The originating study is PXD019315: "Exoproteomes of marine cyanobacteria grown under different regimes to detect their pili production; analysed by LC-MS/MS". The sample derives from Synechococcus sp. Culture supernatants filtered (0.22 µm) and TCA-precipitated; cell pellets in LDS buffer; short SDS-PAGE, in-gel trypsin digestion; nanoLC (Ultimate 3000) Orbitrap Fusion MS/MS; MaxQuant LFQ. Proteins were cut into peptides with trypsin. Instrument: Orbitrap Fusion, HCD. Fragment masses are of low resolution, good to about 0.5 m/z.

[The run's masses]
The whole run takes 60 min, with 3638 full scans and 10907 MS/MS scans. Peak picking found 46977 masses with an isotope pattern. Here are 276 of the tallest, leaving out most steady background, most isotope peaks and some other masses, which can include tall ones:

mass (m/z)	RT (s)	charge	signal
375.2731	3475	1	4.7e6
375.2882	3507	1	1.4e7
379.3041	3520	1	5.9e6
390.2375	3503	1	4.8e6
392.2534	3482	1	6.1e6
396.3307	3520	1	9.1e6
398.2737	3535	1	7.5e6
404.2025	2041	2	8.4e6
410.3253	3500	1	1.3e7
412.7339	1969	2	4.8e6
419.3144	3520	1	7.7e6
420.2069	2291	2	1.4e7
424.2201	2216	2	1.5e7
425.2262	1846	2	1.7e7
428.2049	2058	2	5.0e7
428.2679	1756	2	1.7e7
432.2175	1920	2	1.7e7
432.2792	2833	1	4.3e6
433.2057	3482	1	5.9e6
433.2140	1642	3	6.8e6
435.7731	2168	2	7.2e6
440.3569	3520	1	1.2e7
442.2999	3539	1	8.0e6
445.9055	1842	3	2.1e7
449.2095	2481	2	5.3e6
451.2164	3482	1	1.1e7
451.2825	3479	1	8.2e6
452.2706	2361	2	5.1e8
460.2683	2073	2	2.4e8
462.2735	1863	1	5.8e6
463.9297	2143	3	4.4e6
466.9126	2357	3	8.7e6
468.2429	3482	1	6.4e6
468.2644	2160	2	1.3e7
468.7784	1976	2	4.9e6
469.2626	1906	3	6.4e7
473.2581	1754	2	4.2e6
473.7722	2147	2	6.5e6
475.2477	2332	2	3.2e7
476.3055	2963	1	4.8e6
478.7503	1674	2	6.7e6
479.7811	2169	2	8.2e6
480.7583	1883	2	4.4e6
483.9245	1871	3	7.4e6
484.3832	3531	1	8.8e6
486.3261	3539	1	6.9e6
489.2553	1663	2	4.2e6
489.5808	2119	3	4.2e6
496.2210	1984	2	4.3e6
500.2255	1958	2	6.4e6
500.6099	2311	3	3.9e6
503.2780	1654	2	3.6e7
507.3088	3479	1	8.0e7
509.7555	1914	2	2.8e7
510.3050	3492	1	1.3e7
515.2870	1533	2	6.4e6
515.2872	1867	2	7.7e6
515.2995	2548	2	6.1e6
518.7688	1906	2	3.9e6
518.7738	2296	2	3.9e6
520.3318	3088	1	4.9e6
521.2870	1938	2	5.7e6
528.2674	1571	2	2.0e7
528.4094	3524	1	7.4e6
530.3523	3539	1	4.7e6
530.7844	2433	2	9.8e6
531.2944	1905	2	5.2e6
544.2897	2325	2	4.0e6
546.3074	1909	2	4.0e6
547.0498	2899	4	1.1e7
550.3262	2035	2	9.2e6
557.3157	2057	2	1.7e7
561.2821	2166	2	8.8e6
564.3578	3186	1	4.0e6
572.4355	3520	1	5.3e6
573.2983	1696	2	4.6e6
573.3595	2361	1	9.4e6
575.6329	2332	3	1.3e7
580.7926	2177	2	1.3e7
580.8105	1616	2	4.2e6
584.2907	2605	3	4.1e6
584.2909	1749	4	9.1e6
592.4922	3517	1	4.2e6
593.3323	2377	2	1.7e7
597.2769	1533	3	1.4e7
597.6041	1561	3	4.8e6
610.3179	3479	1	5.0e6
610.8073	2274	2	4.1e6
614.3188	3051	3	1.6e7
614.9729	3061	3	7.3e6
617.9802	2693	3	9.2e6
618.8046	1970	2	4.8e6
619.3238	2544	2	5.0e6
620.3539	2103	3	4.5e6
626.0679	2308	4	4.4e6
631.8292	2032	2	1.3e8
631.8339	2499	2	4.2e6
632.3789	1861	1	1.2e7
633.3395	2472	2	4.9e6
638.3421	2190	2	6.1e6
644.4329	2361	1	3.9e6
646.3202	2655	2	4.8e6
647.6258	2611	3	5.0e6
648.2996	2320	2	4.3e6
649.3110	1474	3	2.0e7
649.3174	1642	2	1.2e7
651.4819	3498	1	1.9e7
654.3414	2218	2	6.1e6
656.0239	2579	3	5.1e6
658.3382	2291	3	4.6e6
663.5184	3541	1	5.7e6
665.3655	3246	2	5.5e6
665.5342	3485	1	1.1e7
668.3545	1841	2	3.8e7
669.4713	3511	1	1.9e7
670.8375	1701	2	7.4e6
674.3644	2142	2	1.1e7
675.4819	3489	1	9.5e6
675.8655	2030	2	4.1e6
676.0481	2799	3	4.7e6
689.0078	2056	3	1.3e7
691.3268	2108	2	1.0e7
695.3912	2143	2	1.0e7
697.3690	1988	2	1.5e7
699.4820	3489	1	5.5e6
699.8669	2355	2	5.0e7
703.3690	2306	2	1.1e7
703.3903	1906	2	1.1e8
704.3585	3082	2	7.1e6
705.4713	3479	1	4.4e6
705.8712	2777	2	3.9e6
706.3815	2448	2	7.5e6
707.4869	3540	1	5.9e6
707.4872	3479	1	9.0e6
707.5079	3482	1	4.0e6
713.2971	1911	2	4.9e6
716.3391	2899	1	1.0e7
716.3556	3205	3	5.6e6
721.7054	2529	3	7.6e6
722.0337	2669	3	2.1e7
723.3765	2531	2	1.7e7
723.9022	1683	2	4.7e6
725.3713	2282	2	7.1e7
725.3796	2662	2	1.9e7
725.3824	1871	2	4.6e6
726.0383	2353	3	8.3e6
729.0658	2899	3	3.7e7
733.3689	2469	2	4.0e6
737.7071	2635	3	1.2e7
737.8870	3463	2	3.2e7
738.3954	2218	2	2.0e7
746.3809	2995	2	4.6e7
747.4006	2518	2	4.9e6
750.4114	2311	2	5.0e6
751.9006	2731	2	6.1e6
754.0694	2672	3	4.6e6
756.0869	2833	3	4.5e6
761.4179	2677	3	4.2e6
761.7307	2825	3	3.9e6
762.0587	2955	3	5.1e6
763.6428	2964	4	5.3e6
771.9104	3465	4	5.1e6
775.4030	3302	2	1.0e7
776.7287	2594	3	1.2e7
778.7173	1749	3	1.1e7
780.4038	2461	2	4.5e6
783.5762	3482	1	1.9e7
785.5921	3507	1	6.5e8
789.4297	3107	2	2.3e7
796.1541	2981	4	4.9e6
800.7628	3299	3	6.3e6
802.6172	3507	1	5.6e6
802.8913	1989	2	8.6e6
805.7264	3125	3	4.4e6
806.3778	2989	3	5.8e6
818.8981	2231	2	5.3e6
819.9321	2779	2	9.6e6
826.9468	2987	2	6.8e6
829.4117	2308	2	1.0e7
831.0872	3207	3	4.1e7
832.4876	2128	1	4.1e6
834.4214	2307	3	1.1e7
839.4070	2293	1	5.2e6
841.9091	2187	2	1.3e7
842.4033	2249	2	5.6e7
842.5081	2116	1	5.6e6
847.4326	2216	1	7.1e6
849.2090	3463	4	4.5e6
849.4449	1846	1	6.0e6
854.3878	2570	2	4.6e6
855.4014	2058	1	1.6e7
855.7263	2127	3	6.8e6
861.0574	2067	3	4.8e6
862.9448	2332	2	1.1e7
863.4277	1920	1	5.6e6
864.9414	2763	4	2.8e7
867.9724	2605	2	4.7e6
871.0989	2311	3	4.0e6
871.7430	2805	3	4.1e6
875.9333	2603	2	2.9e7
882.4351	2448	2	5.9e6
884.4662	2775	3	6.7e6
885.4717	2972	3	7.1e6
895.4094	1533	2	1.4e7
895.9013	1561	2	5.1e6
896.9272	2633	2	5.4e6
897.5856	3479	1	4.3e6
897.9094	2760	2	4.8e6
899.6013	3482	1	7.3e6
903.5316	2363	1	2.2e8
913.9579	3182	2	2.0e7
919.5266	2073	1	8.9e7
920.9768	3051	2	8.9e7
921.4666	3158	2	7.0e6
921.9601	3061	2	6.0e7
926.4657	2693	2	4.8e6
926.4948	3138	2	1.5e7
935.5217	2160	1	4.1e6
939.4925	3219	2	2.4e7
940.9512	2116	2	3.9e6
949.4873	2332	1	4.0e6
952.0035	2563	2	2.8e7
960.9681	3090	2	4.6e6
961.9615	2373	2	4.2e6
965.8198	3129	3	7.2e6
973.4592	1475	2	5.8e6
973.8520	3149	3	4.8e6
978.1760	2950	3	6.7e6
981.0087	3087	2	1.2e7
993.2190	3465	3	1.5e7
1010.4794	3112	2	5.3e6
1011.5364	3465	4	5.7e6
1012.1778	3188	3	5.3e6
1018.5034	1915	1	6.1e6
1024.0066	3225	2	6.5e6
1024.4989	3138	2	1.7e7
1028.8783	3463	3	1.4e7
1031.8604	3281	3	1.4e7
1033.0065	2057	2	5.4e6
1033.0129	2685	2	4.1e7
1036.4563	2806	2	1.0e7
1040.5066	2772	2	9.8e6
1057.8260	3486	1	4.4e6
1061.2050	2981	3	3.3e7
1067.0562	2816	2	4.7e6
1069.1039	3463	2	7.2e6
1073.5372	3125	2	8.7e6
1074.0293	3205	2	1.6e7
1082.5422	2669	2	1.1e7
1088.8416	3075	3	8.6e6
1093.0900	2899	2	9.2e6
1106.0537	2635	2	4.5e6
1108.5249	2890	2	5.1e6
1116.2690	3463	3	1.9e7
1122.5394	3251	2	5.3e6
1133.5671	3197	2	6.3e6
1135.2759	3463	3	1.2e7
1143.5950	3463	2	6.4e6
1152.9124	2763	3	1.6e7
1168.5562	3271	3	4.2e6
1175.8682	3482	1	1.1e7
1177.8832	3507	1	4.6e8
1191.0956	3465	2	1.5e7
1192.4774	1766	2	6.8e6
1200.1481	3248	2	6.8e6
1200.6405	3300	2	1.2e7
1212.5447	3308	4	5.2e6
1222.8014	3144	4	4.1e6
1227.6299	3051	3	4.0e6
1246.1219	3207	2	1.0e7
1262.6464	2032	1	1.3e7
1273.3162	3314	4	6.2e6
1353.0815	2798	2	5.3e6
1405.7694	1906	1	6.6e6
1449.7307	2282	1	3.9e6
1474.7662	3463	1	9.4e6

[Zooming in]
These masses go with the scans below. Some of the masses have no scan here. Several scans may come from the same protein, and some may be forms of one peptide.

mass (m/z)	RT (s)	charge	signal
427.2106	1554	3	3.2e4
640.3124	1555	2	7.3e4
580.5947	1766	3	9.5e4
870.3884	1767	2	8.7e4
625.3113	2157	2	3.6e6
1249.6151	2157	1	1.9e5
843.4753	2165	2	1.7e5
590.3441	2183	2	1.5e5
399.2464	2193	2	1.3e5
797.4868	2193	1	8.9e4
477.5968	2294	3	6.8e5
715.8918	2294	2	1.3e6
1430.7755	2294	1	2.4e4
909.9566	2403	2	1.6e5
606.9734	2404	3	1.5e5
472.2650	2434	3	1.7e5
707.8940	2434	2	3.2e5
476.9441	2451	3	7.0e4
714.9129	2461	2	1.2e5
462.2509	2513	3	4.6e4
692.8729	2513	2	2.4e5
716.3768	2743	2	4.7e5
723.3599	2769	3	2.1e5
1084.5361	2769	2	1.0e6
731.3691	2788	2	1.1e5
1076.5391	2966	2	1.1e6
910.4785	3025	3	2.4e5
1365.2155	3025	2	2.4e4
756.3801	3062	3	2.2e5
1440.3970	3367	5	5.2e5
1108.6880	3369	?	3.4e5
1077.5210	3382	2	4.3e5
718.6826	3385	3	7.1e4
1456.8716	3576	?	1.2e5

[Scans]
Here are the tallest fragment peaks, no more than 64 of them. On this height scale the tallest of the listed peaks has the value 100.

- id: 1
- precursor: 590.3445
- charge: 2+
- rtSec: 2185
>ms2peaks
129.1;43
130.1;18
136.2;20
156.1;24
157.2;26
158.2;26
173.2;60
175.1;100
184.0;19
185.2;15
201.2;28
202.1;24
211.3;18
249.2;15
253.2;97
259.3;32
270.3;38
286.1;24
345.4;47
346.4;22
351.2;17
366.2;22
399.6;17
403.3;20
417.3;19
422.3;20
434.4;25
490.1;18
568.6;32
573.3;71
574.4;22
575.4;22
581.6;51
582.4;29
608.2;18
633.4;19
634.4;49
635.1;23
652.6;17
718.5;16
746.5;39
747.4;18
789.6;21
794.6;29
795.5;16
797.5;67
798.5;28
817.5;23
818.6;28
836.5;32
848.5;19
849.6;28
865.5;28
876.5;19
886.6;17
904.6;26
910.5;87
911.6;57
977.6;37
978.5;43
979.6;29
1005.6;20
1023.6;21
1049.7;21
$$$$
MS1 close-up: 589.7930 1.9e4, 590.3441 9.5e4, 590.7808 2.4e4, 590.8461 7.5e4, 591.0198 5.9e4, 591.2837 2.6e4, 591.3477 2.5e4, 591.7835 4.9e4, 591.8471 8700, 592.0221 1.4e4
Best match: LRLYSIASTR
Confidence: 0.99
Assignments: {"y1": 175.1, "y6": 634.4, "y7": 797.5, "y8": 910.5, "b2": 270.3, "b5": 633.4, "b6": 746.5, "b7": 817.5, "b8": 904.6, "b9": 1005.6, "y1-H2O": 157.2, "y4-NH3": 417.3, "b2-NH3": 253.2, "b3-NH3": 366.2, "b8-H2O": 886.6, "a7": 789.6, "a8": 876.5, "precursor-H2O++": 581.6, "Imm-Y": 136.2, "b6 isotope": 747.4, "y7 isotope": 798.5, "y8 isotope": 911.6}

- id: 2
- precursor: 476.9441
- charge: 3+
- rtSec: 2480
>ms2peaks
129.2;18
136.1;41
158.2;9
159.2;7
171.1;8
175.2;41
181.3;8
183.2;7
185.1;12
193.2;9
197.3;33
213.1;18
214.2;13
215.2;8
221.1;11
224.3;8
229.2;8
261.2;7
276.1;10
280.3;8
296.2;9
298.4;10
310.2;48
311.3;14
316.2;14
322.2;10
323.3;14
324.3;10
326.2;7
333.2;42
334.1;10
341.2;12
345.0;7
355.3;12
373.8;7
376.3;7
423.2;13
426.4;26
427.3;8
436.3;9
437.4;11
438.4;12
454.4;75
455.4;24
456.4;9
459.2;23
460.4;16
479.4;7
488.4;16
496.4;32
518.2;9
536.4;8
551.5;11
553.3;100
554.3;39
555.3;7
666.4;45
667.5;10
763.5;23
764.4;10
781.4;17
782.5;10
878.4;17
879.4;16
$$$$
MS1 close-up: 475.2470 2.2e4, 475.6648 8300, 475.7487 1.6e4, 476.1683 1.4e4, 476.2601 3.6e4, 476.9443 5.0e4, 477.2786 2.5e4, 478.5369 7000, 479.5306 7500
Best match: KLVIPPDLAYGSR
Confidence: 0.99
Assignments: {"y1": 175.2, "y5": 553.3, "y6": 666.4, "y7": 781.4, "y8": 878.4, "y9++": 488.4, "b3": 341.2, "b3++": 171.1, "b4": 454.4, "b5": 551.5, "b5++": 276.1, "b7": 763.5, "y1-NH3": 158.2, "y9-H2O++": 479.4, "b2-H2O": 224.3, "b3-H2O": 323.3, "b4-H2O": 436.3, "b4-NH3": 437.4, "a4": 426.4, "Imm-Y": 136.1, "b4 isotope": 455.4, "y5 isotope": 554.3, "y6 isotope": 667.5, "b7 isotope": 764.4, "y7 isotope": 782.5}

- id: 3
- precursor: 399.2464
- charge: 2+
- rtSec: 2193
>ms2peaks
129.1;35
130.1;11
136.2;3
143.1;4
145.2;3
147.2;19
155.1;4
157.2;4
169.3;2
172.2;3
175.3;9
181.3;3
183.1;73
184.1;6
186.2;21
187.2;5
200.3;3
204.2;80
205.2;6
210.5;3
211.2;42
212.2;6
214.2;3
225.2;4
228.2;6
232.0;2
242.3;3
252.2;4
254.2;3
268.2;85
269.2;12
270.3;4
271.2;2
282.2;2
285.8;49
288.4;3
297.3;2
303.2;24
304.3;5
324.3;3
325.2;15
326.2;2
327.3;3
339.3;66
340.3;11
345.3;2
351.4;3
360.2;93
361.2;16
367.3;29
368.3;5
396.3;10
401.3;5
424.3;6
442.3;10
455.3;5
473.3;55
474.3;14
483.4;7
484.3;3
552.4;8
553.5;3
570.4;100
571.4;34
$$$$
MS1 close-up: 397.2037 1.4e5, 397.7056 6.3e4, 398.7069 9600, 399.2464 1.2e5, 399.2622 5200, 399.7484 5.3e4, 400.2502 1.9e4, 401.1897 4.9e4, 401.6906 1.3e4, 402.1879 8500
Best match: GGIPLGVGK
Confidence: 0.99
Assignments: {"y1": 147.2, "y2": 204.2, "y3": 303.2, "y4": 360.2, "y5": 473.3, "y6": 570.4, "y6++": 285.8, "b3": 228.2, "b4": 325.2, "y1-H2O": 129.1, "y2-H2O": 186.2, "y4 isotope": 361.2, "y5 isotope": 474.3, "y6 isotope": 571.4}

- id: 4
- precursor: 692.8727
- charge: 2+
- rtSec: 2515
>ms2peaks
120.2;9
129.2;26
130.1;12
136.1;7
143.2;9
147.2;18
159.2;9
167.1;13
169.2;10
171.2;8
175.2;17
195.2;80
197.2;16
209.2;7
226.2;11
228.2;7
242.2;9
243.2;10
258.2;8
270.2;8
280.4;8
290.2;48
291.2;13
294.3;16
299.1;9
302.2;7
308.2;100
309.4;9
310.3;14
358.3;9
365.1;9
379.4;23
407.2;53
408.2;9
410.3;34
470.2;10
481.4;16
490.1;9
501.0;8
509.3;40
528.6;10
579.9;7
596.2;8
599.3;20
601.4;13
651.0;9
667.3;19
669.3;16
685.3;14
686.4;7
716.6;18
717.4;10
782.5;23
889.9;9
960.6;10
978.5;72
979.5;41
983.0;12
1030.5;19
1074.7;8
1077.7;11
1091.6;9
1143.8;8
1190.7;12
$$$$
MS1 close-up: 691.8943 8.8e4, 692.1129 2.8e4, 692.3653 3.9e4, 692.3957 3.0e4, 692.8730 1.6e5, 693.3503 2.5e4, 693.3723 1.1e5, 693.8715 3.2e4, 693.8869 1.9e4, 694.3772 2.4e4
Best match: HGLVPVLC[Carbamidomethyl]GSAFK
Confidence: 0.99
Assignments: {"y1": 147.2, "y2": 294.3, "y5": 509.3, "y6": 669.3, "y7": 782.5, "y9": 978.5, "y10": 1077.7, "y11": 1190.7, "y11++": 596.2, "b2": 195.2, "b3": 308.2, "b4": 407.2, "b6++": 302.2, "b7": 716.6, "b11": 1091.6, "y1-H2O": 129.2, "y9-H2O": 960.6, "b3-H2O": 290.2, "a2": 167.1, "a3": 280.4, "a4": 379.4, "Imm-F": 120.2, "b4 isotope": 408.2, "y9 isotope": 979.5}

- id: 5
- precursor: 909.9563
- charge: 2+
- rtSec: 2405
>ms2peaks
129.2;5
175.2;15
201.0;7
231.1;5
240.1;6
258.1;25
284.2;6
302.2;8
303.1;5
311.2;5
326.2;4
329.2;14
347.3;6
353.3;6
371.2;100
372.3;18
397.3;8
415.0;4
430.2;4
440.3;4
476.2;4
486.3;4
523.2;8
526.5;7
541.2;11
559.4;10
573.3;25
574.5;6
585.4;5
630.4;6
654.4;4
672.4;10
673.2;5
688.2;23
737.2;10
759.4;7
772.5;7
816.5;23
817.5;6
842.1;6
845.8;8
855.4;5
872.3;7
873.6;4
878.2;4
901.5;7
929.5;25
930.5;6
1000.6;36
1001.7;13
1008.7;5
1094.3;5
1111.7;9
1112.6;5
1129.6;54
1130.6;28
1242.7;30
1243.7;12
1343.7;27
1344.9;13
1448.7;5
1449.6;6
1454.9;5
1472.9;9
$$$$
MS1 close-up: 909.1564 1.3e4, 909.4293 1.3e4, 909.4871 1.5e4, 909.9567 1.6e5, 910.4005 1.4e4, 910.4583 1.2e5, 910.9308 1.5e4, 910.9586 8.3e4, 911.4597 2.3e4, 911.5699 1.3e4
Best match: SSTAETIEALKDSDPVR
Confidence: 0.99
Assignments: {"y3": 371.2, "y4": 486.3, "y5": 573.3, "y6": 688.2, "y7": 816.5, "y8": 929.5, "y9": 1000.6, "y10": 1129.6, "y11": 1242.7, "y12": 1343.7, "y13": 1472.9, "y13++": 737.2, "y14++": 772.5, "b4": 347.3, "b5": 476.2, "b14": 1448.7, "y3-H2O": 353.3, "y10-H2O": 1111.7, "y13-H2O": 1454.9, "b3-H2O": 258.1, "b4-H2O": 329.2, "b6-H2O": 559.4, "y1 or b2": 175.2, "b7-H2O or y12++": 672.4, "y3 isotope": 372.3, "y7 isotope": 817.5, "y8 isotope": 930.5, "y9 isotope": 1001.7, "y10 isotope": 1130.6, "y11 isotope": 1243.7, "y12 isotope": 1344.9}

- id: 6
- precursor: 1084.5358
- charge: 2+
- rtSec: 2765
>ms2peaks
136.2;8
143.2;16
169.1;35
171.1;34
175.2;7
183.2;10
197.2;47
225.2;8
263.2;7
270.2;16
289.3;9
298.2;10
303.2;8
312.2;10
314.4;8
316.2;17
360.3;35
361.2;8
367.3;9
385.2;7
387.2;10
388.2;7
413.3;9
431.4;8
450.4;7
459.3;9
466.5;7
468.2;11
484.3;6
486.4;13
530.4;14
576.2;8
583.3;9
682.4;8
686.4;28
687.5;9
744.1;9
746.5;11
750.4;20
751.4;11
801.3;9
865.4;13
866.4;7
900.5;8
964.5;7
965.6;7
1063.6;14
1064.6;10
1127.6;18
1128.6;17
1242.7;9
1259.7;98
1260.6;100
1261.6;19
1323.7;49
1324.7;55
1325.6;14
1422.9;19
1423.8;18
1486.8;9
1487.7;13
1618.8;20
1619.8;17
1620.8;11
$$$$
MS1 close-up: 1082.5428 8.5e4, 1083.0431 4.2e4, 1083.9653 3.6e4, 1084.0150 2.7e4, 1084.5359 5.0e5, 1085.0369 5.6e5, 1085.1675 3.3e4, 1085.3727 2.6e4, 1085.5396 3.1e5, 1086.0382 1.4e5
Best match: VAVTDPVYPVYVDSNVM[Oxidation]AGR
Confidence: 0.98
Assignments: {"y1": 175.2, "y3": 303.2, "y4": 450.4, "y7": 750.4, "y8": 865.4, "y9": 964.5, "y10": 1127.6, "y12": 1323.7, "y13": 1486.8, "y13++": 744.1, "b2": 171.1, "b3": 270.2, "b5": 486.4, "b6": 583.3, "b7": 682.4, "b5-H2O": 468.2, "b14-H2O": 1487.7, "a2": 143.2, "Imm-Y": 136.2, "y7 isotope": 751.4, "y8 isotope": 866.4}

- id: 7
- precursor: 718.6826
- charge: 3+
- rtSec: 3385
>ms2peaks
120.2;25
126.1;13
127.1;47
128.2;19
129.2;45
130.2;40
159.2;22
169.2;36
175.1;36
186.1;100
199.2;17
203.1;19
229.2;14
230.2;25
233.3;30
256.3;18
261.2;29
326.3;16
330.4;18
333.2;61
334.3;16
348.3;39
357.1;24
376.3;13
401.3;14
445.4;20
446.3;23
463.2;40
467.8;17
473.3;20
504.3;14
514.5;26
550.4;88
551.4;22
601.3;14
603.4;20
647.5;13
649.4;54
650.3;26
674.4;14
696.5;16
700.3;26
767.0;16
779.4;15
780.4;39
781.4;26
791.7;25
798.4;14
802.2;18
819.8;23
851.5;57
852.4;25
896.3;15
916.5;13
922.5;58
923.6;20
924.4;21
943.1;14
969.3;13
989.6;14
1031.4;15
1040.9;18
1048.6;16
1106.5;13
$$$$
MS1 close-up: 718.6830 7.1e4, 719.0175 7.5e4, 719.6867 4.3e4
Best match: GQFISASEIDALAAMVSDSNK
Confidence: 0.99
Assignments: {"y2": 261.2, "y3": 348.3, "y4": 463.2, "y5": 550.4, "y6": 649.4, "y7": 780.4, "y8": 851.5, "y9": 922.5, "y11": 1106.5, "b2": 186.1, "b3": 333.2, "b4": 446.3, "b10": 1048.6, "y1-H2O": 129.2, "b7-NH3": 674.4, "b9-NH3": 916.5, "Imm-F": 120.2, "y5 isotope": 551.4, "y6 isotope": 650.3, "y8 isotope": 852.4, "y9 isotope": 923.6}

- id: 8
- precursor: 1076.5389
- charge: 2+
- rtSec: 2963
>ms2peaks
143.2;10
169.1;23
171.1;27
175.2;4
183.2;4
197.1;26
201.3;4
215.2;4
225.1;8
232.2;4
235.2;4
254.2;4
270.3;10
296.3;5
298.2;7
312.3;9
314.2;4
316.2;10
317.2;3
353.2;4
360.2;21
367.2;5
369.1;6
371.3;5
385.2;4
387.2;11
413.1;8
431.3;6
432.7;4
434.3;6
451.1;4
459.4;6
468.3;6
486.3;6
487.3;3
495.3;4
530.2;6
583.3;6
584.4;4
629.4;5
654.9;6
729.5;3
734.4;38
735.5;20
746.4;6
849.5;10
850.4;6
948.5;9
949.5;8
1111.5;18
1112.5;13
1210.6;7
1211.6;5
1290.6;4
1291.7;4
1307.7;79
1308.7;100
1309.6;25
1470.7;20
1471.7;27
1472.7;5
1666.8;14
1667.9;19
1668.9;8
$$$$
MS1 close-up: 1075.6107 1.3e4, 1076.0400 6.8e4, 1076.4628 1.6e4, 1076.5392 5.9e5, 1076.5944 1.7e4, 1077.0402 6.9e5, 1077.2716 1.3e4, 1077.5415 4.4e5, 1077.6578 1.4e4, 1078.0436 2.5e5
Compared with scan 6, this peptide measures about 15.99 Da lighter. Shared peaks include that scan's b2, b3, b5, b6 and y1. Shifted by that mass: scan 6's y4 to 434.3, y7 to 734.4, y8 to 849.5, y9 to 948.5, y10 to 1111.5.
Best match: VAVTDPVYPVYVDSNVMAGR
Confidence: 0.99
Assignments: {"y1": 175.2, "y2": 232.2, "y4": 434.3, "y7": 734.4, "y8": 849.5, "y9": 948.5, "y10": 1111.5, "y11": 1210.6, "y12": 1307.7, "y13": 1470.7, "y15": 1666.8, "b2": 171.1, "b3": 270.3, "b4": 371.3, "b5": 486.3, "b6": 583.3, "y2-NH3": 215.2, "y6-H2O": 629.4, "y12-NH3": 1290.6, "b4-H2O": 353.2, "b5-H2O": 468.3, "a2": 143.2, "y7 isotope": 735.5, "y8 isotope": 850.4, "y10 isotope": 1112.5, "y11 isotope": 1211.6}

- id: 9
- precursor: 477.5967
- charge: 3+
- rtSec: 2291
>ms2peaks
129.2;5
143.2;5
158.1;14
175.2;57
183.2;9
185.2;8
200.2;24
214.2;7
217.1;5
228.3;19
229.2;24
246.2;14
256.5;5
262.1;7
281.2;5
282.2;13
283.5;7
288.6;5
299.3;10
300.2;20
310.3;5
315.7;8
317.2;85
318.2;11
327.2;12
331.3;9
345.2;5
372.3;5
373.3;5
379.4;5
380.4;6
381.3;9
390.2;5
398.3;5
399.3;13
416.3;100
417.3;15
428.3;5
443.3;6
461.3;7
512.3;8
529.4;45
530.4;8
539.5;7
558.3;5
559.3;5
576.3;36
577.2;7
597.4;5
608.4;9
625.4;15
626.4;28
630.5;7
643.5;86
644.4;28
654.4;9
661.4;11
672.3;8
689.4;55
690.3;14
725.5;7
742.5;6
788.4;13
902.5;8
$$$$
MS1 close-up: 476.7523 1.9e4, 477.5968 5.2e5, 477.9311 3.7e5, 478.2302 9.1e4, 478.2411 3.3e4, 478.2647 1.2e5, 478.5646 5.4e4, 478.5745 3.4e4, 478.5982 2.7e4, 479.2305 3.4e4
Best match: M[Oxidation]NKADLVNLVAAR
Confidence: 0.99
Assignments: {"y1": 175.2, "y2": 246.2, "y3": 317.2, "y4": 416.3, "y5": 529.4, "y6": 643.5, "y7": 742.5, "b2": 262.1, "b3": 390.2, "b4": 461.3, "b5": 576.3, "b6": 689.4, "b6++": 345.2, "b7": 788.4, "b8": 902.5, "y1-NH3": 158.1, "y2-H2O": 228.3, "y2-NH3": 229.2, "y3-H2O": 299.3, "y3-NH3": 300.2, "y4-H2O": 398.3, "y4-NH3": 399.3, "y6-NH3": 626.4, "y7-NH3": 725.5, "b3-NH3": 373.3, "b5-NH3": 559.3, "b6-NH3": 672.3, "y4 isotope": 417.3, "y5 isotope": 530.4, "b5 isotope": 577.2, "y6 isotope": 644.4, "b6 isotope": 690.3}

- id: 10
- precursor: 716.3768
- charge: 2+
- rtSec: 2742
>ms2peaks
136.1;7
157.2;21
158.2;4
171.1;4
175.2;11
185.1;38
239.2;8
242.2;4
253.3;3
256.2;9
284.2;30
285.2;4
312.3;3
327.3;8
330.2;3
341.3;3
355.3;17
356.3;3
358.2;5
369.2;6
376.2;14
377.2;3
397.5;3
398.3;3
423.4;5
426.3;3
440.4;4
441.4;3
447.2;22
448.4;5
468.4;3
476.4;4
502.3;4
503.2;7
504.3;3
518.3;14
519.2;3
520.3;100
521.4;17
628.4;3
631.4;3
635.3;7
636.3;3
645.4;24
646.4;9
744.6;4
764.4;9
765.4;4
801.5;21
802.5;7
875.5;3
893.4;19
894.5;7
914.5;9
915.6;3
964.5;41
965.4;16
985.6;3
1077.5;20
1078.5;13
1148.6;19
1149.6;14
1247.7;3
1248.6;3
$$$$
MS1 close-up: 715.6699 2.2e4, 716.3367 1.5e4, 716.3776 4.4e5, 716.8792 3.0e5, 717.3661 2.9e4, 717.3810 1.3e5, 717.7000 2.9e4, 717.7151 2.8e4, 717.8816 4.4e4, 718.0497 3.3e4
Best match: ALVALAEEDPTFR
Confidence: 0.99
Assignments: {"y1": 175.2, "y3": 423.4, "y4": 520.3, "y5": 635.3, "y6": 764.4, "y7": 893.4, "y7++": 447.2, "y8": 964.5, "y9": 1077.5, "y10": 1148.6, "y11": 1247.7, "b2": 185.1, "b3": 284.2, "b4": 355.3, "b5": 468.4, "y4-H2O": 502.3, "y4-NH3": 503.2, "y7-H2O": 875.5, "a3": 256.2, "a4": 327.3, "a5": 440.4, "a2 or y1-H2O": 157.2, "b4 isotope": 356.3, "y5 isotope": 636.3, "y6 isotope": 765.4, "y8 isotope": 965.4, "y9 isotope": 1078.5, "y10 isotope": 1149.6}

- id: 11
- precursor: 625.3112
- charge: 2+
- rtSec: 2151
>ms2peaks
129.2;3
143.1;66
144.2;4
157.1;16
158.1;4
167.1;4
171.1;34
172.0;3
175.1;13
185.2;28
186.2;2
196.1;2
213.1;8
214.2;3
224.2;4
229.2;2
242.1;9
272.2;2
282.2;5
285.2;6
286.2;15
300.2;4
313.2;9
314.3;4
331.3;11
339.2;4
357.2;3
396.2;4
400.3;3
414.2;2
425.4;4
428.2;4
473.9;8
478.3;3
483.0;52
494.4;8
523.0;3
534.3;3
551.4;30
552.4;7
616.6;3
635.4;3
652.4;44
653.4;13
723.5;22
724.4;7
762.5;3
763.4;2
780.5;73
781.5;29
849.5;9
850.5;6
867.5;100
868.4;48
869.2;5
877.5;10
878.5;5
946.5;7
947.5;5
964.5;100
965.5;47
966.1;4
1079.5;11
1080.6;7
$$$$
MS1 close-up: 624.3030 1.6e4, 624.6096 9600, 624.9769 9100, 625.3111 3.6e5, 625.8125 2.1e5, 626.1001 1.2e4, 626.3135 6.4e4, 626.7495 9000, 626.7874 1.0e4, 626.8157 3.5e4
Best match: GLDPSGATGYGVR
Confidence: 0.99
Assignments: {"y1": 175.1, "y3": 331.3, "y4": 494.4, "y5": 551.4, "y6": 652.4, "y7": 723.5, "y8": 780.5, "y9": 867.5, "y10": 964.5, "y10++": 483.0, "y11": 1079.5, "b2": 171.1, "b3": 286.2, "y1-H2O": 157.1, "y3-H2O": 313.2, "y5-NH3": 534.3, "y6-NH3": 635.4, "y8-H2O": 762.5, "y9-H2O": 849.5, "y10-H2O": 946.5, "y10-H2O++": 473.9, "a2": 143.1, "y5 isotope": 552.4, "y6 isotope": 653.4, "y7 isotope": 724.4, "y8 isotope": 781.5, "y9 isotope": 868.4, "y10 isotope": 965.5, "y11 isotope": 1080.6}

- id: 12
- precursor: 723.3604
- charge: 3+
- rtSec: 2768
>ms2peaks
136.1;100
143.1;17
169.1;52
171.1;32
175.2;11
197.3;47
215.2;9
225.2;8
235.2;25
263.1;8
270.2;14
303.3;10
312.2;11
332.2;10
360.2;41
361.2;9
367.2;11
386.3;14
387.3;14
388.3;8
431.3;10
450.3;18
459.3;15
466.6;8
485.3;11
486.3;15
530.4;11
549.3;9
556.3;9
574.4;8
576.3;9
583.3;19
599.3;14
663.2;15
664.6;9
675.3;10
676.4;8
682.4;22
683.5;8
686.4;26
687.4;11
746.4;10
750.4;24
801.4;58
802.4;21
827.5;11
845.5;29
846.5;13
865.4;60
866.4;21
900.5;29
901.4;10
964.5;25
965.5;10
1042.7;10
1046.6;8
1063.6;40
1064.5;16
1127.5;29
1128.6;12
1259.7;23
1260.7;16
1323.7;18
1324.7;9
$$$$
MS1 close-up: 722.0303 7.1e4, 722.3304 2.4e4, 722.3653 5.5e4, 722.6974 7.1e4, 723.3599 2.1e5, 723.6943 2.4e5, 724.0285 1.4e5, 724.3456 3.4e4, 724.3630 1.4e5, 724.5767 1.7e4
The same neutral mass as scan 6, at another charge and at about the same time. Shared peaks include scan 6's y1, y3, y4, y7, y8, y9, y10 and y12.
Best match: VAVTDPVYPVYVDSNVM[Oxidation]AGR
Confidence: 0.99
Assignments: {"y1": 175.2, "y3": 303.3, "y4": 450.3, "y5": 549.3, "y6++": 332.2, "y7": 750.4, "y8": 865.4, "y9": 964.5, "y10": 1127.5, "y12": 1323.7, "b2": 171.1, "b3": 270.2, "b5": 486.3, "b6": 583.3, "b7": 682.4, "b8": 845.5, "y2-NH3": 215.2, "b8-H2O": 827.5, "b15-H2O++": 801.4, "Imm-Y": 136.1, "b7 isotope": 683.5, "b8 isotope": 846.5, "y8 isotope": 866.4, "y9 isotope": 965.5, "y10 isotope": 1128.6, "y12 isotope": 1324.7}

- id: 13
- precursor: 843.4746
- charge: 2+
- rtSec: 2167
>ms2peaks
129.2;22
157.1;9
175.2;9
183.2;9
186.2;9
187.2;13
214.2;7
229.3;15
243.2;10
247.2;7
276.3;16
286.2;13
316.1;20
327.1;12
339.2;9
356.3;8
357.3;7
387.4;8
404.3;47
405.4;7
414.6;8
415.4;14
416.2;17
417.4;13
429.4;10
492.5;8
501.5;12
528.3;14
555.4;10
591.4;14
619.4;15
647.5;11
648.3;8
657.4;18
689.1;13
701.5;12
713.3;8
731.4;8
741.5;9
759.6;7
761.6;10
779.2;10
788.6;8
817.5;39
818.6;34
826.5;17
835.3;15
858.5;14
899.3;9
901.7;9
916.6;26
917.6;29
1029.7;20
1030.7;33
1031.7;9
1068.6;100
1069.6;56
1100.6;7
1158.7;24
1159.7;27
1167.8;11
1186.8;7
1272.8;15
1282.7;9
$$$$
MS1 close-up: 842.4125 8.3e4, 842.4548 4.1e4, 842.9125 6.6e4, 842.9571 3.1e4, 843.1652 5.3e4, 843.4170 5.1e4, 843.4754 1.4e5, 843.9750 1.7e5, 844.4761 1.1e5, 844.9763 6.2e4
Best match: VGEEIEIVGIKDTRK
Confidence: 0.99
Assignments: {"y3": 404.3, "y5": 647.5, "y7": 817.5, "y8": 916.6, "y9": 1029.7, "y10": 1158.7, "b2": 157.1, "b3": 286.2, "b5": 528.3, "b6": 657.4, "b11": 1167.8, "b12": 1282.7, "a2 or y1-H2O": 129.2, "y3 isotope": 405.4}

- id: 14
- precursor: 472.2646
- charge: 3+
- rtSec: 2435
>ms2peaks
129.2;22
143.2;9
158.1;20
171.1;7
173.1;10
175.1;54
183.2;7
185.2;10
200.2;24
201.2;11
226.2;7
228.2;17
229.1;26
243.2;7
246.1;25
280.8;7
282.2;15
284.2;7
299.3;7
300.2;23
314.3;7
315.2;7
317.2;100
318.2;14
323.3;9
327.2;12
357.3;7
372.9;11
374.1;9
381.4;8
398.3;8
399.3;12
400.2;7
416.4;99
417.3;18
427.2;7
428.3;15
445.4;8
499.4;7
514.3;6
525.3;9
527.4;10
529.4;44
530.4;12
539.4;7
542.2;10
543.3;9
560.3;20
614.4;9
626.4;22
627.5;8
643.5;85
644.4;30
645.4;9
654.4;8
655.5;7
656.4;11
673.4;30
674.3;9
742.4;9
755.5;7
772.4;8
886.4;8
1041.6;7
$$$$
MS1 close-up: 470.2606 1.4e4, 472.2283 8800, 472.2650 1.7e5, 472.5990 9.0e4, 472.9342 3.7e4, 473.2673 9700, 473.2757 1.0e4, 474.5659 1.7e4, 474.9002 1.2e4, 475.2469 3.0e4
Compared with scan 9, the neutral mass is about 16.00 Da lighter. Shared peaks include scan 9's y1, y3, y4, y5, y6 and y7. Shifted by that mass: scan 9's b4 to 445.4, b5 to 560.3, b6 to 673.4, b7 to 772.4, b8 to 886.4.
Best match: MNKADLVNLVAAR
Confidence: 0.99
Assignments: {"y1": 175.1, "y3": 317.2, "y4": 416.4, "y5": 529.4, "y6": 643.5, "y7": 742.4, "y10": 1041.6, "b4": 445.4, "b5": 560.3, "b5++": 280.8, "b6": 673.4, "b7": 772.4, "b8": 886.4, "y3-H2O": 299.3, "y3-NH3": 300.2, "y4-H2O": 398.3, "y4-NH3": 399.3, "y6-NH3": 626.4, "b3-NH3": 357.3, "b4-H2O": 427.2, "b5-H2O": 542.2, "b6-NH3": 656.4, "b7-NH3": 755.5, "b2-H2O or y2-H2O": 228.2, "b2-NH3 or y2-NH3": 229.1, "b2 or y2": 246.1, "b4-NH3 or y8++": 428.3, "y4 isotope": 417.3, "y5 isotope": 530.4, "y6-NH3 isotope": 627.5, "y6 isotope": 644.4, "b6 isotope": 674.3}

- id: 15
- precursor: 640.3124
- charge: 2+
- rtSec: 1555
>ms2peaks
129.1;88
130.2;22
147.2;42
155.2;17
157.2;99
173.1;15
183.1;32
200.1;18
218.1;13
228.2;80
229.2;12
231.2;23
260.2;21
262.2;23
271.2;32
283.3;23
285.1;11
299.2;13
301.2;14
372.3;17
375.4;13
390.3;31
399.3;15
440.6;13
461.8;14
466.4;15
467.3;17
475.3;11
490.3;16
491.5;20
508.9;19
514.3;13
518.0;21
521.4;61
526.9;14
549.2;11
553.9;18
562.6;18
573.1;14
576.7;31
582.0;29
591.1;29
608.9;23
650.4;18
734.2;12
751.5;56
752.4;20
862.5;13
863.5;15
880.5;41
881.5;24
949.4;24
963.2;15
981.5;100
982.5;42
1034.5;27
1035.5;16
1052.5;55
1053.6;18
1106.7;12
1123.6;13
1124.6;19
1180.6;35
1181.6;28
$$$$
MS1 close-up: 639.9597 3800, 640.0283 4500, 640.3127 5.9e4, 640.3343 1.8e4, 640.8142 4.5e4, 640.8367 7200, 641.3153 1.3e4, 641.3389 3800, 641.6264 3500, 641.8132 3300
Best match: VGAATETEMKDK
Confidence: 0.99
Assignments: {"y1": 147.2, "y2": 262.2, "y3": 390.3, "y4": 521.4, "y5": 650.4, "y6": 751.5, "y7": 880.5, "y8": 981.5, "y8++": 491.5, "y9": 1052.5, "y9++": 526.9, "y10": 1123.6, "y10++": 562.6, "y11": 1180.6, "y11++": 591.1, "b2": 157.2, "b3": 228.2, "b4": 299.2, "y7-NH3": 863.5, "a2": 129.1, "a4": 271.2, "a5 or y3-H2O": 372.3, "y6 isotope": 752.4, "y7 isotope": 881.5, "y8 isotope": 982.5, "y9 isotope": 1053.6, "y11 isotope": 1181.6}

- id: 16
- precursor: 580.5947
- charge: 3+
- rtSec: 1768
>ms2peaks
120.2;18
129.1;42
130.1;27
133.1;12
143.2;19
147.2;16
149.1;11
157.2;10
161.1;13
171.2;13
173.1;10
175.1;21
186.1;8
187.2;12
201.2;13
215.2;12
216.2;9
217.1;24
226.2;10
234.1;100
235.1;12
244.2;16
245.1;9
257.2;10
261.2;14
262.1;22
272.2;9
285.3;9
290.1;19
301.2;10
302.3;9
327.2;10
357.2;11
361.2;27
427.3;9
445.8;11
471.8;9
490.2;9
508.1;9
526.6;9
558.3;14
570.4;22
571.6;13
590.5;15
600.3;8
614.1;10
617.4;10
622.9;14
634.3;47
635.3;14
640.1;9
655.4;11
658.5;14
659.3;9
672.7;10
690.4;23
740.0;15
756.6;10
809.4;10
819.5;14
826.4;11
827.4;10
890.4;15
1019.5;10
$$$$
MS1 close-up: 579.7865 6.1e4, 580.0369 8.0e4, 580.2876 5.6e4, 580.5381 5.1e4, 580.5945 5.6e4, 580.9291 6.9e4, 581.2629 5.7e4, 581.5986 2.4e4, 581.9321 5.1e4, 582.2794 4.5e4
Best match: NFVAEC[Carbamidomethyl]EAGKPEM[Oxidation]NK
Confidence: 0.99
Assignments: {"y1": 147.2, "y2": 261.2, "y5": 634.3, "y7": 819.5, "y8": 890.4, "y8++": 445.8, "y9": 1019.5, "y10++": 590.5, "y12++": 690.4, "y13++": 740.0, "b2": 262.1, "b3": 361.2, "y1-H2O": 129.1, "a2": 234.1, "b2-H2O or y2-NH3": 244.2, "Imm-F": 120.2, "y5 isotope": 635.3}

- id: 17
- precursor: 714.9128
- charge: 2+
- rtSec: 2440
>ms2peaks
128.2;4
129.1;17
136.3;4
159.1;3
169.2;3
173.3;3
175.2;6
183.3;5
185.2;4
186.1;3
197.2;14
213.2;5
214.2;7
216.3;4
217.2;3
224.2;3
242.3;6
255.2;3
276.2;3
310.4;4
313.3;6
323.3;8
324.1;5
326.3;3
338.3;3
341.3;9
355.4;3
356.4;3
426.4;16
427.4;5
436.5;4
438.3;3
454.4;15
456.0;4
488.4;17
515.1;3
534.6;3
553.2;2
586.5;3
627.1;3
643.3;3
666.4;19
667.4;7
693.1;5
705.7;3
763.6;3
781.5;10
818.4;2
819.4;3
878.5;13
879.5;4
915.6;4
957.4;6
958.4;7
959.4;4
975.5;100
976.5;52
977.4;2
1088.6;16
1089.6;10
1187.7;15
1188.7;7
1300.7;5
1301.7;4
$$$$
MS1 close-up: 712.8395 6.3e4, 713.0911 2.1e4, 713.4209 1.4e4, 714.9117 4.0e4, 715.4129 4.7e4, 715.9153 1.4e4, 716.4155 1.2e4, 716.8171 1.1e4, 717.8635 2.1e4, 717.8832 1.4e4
Same neutral mass as scan 2, in a different charge state. The peaks in common include scan 2's b4, b7, y1, y5, y6, y7, y8 and y9++.
Best match: KLVIPPDLAYGSR
Confidence: 0.99
Assignments: {"y1": 175.2, "y5": 553.2, "y6": 666.4, "y7": 781.5, "y8": 878.5, "y9": 975.5, "y9++": 488.4, "y10": 1088.6, "y11": 1187.7, "y12": 1300.7, "b2": 242.3, "b3": 341.3, "b4": 454.4, "b7": 763.6, "y9-H2O": 957.4, "y9-NH3": 958.4, "b2-H2O": 224.2, "b3-H2O": 323.3, "b4-H2O": 436.5, "b5-NH3": 534.6, "a2": 214.2, "a3": 313.3, "a4": 426.4, "Imm-Y": 136.3, "y6 isotope": 667.4, "y8 isotope": 879.5, "y9-NH3 isotope": 959.4, "y9 isotope": 976.5, "y10 isotope": 1089.6, "y11 isotope": 1188.7, "y12 isotope": 1301.7}

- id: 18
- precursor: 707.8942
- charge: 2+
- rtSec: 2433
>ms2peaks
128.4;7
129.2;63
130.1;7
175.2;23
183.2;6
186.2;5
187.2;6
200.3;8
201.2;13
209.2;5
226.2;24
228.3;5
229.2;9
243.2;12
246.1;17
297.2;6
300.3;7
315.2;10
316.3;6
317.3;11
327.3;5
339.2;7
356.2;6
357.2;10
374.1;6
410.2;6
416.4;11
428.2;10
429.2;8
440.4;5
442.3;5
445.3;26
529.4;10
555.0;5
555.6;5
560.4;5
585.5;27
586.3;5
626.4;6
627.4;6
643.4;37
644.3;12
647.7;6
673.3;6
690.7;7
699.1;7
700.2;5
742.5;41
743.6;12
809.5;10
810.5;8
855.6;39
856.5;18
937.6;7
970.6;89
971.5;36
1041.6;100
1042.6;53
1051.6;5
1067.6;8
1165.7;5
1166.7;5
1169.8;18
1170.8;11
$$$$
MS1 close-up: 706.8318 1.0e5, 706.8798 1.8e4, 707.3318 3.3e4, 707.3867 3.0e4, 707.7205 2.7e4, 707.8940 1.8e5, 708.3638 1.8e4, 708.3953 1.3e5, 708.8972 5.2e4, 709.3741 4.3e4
Same neutral mass as scan 14, in a different charge state and at about the same time. Shared peaks include scan 14's b6, y1, y3, y4, y5, y6, y7 and y10.
Best match: MNKADLVNLVAAR
Confidence: 0.99
Assignments: {"y1": 175.2, "y3": 317.3, "y4": 416.4, "y5": 529.4, "y6": 643.4, "y7": 742.5, "y8": 855.6, "y9": 970.6, "y10": 1041.6, "y11": 1169.8, "b3": 374.1, "b4": 445.3, "b5": 560.4, "b6": 673.3, "y3-NH3": 300.3, "y6-NH3": 626.4, "b3-H2O": 356.2, "b3-NH3": 357.2, "b4-NH3": 428.2, "y2-NH3 or b2-NH3": 229.2, "b2 or y2": 246.1, "y11++ or b11++": 585.5, "precursor-H2O++": 699.1, "y6 isotope": 644.3, "y7 isotope": 743.6, "y8 isotope": 856.5, "y9 isotope": 971.5, "y10 isotope": 1042.6, "y11 isotope": 1170.8}

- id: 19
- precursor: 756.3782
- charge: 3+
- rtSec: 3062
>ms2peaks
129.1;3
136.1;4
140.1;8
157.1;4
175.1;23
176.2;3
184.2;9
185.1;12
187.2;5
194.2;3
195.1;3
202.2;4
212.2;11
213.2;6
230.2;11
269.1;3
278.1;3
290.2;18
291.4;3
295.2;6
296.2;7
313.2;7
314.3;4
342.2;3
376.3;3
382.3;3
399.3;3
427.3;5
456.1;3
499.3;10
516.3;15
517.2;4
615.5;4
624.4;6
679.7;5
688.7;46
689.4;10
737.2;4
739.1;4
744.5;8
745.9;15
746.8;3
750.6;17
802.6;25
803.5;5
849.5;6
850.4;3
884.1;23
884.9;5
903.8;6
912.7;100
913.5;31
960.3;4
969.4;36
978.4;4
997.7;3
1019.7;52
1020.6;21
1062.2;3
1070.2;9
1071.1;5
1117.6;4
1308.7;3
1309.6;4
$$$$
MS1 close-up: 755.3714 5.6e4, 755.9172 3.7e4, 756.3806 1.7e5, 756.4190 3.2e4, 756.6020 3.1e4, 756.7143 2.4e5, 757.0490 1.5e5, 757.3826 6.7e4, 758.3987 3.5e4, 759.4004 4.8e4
Best match: QTTLGYIDQLRESFVPEDR
Confidence: 0.99
Assignments: {"y1": 175.1, "y2": 290.2, "y4": 516.3, "y7": 849.5, "y8": 978.4, "y10++": 624.4, "y11++": 688.7, "y12++": 745.9, "y13++": 802.6, "y14++": 884.1, "y15++": 912.7, "y16++": 969.4, "y17++": 1019.7, "y18++": 1070.2, "b2": 230.2, "y1-H2O": 157.1, "y4-NH3": 499.3, "y9-NH3": 1117.6, "b2-H2O": 212.2, "b3-H2O": 313.2, "b4-NH3": 427.3, "a2": 202.2, "precursor-H2O+++": 750.6, "Imm-Y": 136.1, "y4 isotope": 517.2, "y7 isotope": 850.4}

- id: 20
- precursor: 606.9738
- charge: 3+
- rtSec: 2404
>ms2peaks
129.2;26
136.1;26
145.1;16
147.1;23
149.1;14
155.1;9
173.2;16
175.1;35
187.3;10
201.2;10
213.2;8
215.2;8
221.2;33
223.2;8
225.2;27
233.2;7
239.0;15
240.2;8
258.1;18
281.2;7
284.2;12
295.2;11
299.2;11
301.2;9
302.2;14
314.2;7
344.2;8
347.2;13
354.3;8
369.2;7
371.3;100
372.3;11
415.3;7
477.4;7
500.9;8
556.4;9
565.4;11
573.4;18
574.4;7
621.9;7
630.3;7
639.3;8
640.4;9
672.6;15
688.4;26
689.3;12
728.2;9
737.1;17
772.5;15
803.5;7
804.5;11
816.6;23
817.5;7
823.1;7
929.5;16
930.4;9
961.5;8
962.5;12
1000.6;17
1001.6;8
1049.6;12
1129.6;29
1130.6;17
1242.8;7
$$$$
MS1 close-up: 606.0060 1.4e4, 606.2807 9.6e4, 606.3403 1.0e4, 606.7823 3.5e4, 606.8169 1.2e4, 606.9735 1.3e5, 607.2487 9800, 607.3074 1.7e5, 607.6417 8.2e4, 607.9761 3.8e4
The same neutral mass as scan 5, in a different charge state and at about the same time. The peaks in common include that scan's y6, y7, y8, y9, y10, y11, y13++ and y14++.
Best match: SSTAETIEALKDSDPVR
Confidence: 0.99
Assignments: {"y3": 371.3, "y5": 573.4, "y6": 688.4, "y7": 816.6, "y8": 929.5, "y9": 1000.6, "y9++": 500.9, "y10": 1129.6, "y10++": 565.4, "y11": 1242.8, "y11++": 621.9, "y12++": 672.6, "y13++": 737.1, "y14++": 772.5, "b4": 347.2, "y3-NH3": 354.3, "b3-H2O": 258.1, "a2": 147.1, "y1 or b2": 175.1, "y10-H2O++ or y5-NH3": 556.4, "y3 isotope": 372.3, "y5 isotope": 574.4, "y6 isotope": 689.3, "y7 isotope": 817.5, "y8 isotope": 930.4, "y9 isotope": 1001.6, "y10 isotope": 1130.6}

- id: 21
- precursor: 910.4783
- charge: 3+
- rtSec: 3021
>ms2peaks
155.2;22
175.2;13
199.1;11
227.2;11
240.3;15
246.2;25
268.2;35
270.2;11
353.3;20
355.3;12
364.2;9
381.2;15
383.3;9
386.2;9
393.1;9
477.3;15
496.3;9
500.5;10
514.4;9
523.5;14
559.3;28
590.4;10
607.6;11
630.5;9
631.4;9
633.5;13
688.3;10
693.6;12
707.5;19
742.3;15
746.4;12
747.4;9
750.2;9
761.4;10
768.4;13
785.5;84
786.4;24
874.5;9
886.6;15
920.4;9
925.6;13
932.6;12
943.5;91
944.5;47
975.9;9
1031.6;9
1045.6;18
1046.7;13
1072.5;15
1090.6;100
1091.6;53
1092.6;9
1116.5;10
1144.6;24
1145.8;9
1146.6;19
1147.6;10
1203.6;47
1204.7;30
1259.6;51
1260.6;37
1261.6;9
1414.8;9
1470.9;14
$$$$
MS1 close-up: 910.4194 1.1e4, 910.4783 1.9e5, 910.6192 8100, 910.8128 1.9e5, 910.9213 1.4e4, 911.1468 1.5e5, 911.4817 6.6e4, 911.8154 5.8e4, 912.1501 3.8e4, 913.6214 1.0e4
Best match: LPEHIGVQGNVDPGLLFGTPEAIEAR
Confidence: 0.99
Assignments: {"y1": 175.2, "y2": 246.2, "y5": 559.3, "y6": 688.3, "y7": 785.5, "y8": 886.6, "y9": 943.5, "y10": 1090.6, "y11": 1203.6, "y14": 1470.9, "b4": 477.3, "b5": 590.4, "b7": 746.4, "b8": 874.5, "b10": 1045.6, "b10++": 523.5, "b11": 1144.6, "b12": 1259.6, "b12++": 630.5, "b14++": 707.5, "y7-NH3": 768.4, "y9-H2O": 925.6, "y7 isotope": 786.4, "y9 isotope": 944.5, "b10 isotope": 1046.7, "y10 isotope": 1091.6, "b11 isotope": 1145.8, "y11 isotope": 1204.7, "b12 isotope": 1260.6}

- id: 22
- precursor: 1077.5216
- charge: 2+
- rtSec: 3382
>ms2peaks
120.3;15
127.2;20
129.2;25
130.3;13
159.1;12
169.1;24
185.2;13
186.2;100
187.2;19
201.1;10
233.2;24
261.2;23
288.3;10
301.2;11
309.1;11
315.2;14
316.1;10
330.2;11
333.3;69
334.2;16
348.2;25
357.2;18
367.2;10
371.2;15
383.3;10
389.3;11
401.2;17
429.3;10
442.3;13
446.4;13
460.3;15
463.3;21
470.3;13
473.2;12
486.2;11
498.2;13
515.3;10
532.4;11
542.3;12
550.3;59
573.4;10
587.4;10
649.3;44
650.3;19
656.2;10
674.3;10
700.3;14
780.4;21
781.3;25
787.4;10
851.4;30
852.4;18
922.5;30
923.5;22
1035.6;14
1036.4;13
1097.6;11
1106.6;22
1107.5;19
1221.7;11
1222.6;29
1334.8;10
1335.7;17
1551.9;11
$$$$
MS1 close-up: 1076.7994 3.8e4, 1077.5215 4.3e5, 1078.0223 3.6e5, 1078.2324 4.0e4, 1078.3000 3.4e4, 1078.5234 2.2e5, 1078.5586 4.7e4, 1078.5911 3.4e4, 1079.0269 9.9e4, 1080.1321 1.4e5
The same neutral mass as scan 7, in a different charge state and at about the same time. Recurring here: scan 7's y3, y4, y5, y6, y7, y8, y9 and y11.
Best match: GQFISASEIDALAAMVSDSNK
Confidence: 0.99
Assignments: {"y2": 261.2, "y3": 348.2, "y4": 463.3, "y5": 550.3, "y6": 649.3, "y7": 780.4, "y8": 851.4, "y9": 922.5, "y10": 1035.6, "y11": 1106.6, "y12": 1221.7, "y13": 1334.8, "b2": 186.2, "b3": 333.3, "b4": 446.4, "y3-H2O": 330.2, "b2-NH3": 169.1, "b3-H2O": 315.2, "b4-NH3": 429.3, "b5-H2O": 515.3, "b6-NH3": 587.4, "b7-NH3": 674.3, "Imm-F": 120.3, "y6 isotope": 650.3, "y8 isotope": 852.4, "y9 isotope": 923.5, "y11 isotope": 1107.5}

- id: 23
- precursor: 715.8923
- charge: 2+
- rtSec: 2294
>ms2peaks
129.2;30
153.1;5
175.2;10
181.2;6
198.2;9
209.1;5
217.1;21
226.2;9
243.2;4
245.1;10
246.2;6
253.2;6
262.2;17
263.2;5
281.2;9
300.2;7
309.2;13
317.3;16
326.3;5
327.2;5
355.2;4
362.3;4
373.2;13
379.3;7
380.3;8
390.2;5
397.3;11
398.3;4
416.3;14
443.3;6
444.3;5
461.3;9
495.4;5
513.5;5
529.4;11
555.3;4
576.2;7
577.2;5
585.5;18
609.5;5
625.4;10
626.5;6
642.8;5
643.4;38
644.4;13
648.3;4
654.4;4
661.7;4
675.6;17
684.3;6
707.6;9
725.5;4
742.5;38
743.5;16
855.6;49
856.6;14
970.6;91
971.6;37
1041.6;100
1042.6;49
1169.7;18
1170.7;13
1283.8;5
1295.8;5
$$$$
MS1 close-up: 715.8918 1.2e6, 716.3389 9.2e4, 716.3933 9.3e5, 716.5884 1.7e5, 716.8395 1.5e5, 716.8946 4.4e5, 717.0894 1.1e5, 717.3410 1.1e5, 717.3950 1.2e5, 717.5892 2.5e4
Same neutral mass as scan 9, at another charge and at about the same time. Shared peaks include scan 9's b5, y1, y2, y3, y4, y5, y6 and y7.
Best match: M[Oxidation]NKADLVNLVAAR
Confidence: 0.99
Assignments: {"y1": 175.2, "y2": 246.2, "y3": 317.3, "y4": 416.3, "y5": 529.4, "y6": 643.4, "y7": 742.5, "y8": 855.6, "y9": 970.6, "y10": 1041.6, "y11": 1169.7, "y11++": 585.5, "y12": 1283.8, "b2": 262.2, "b3": 390.2, "b4": 461.3, "b5": 576.2, "y3-NH3": 300.2, "y6-H2O": 625.4, "y7-NH3": 725.5, "b2-NH3": 245.1, "b3-NH3": 373.2, "b4-H2O": 443.3, "a3": 362.3, "y6 isotope": 644.4, "y7 isotope": 743.5, "y8 isotope": 856.6, "y9 isotope": 971.6, "y10 isotope": 1042.6, "y11 isotope": 1170.7}

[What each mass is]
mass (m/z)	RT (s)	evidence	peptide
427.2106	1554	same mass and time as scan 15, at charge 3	VGAATETEMKDK
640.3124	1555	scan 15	VGAATETEMKDK
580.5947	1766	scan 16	NFVAEC[Carbamidomethyl]EAGKPEM[Oxidation]NK
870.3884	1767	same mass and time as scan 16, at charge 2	NFVAEC[Carbamidomethyl]EAGKPEM[Oxidation]NK
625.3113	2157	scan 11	GLDPSGATGYGVR
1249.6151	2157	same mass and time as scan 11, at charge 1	GLDPSGATGYGVR
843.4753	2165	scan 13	VGEEIEIVGIKDTRK
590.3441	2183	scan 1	LRLYSIASTR
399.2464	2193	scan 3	GGIPLGVGK
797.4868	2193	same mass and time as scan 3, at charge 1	GGIPLGVGK
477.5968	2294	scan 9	M[Oxidation]NKADLVNLVAAR
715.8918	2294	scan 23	M[Oxidation]NKADLVNLVAAR
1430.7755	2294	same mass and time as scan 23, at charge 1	M[Oxidation]NKADLVNLVAAR
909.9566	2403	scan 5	SSTAETIEALKDSDPVR
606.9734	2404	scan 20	SSTAETIEALKDSDPVR
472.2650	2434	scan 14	MNKADLVNLVAAR
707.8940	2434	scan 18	MNKADLVNLVAAR
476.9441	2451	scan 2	KLVIPPDLAYGSR
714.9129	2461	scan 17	KLVIPPDLAYGSR
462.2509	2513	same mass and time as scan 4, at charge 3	HGLVPVLC[Carbamidomethyl]GSAFK
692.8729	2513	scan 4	HGLVPVLC[Carbamidomethyl]GSAFK
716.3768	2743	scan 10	ALVALAEEDPTFR
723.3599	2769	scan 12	VAVTDPVYPVYVDSNVM[Oxidation]AGR
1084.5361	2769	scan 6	VAVTDPVYPVYVDSNVM[Oxidation]AGR
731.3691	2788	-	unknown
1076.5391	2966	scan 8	VAVTDPVYPVYVDSNVMAGR
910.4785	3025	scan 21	LPEHIGVQGNVDPGLLFGTPEAIEAR
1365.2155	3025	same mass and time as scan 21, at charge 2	LPEHIGVQGNVDPGLLFGTPEAIEAR
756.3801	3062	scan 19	QTTLGYIDQLRESFVPEDR
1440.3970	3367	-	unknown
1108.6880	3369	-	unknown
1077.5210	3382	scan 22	GQFISASEIDALAAMVSDSNK
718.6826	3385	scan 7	GQFISASEIDALAAMVSDSNK
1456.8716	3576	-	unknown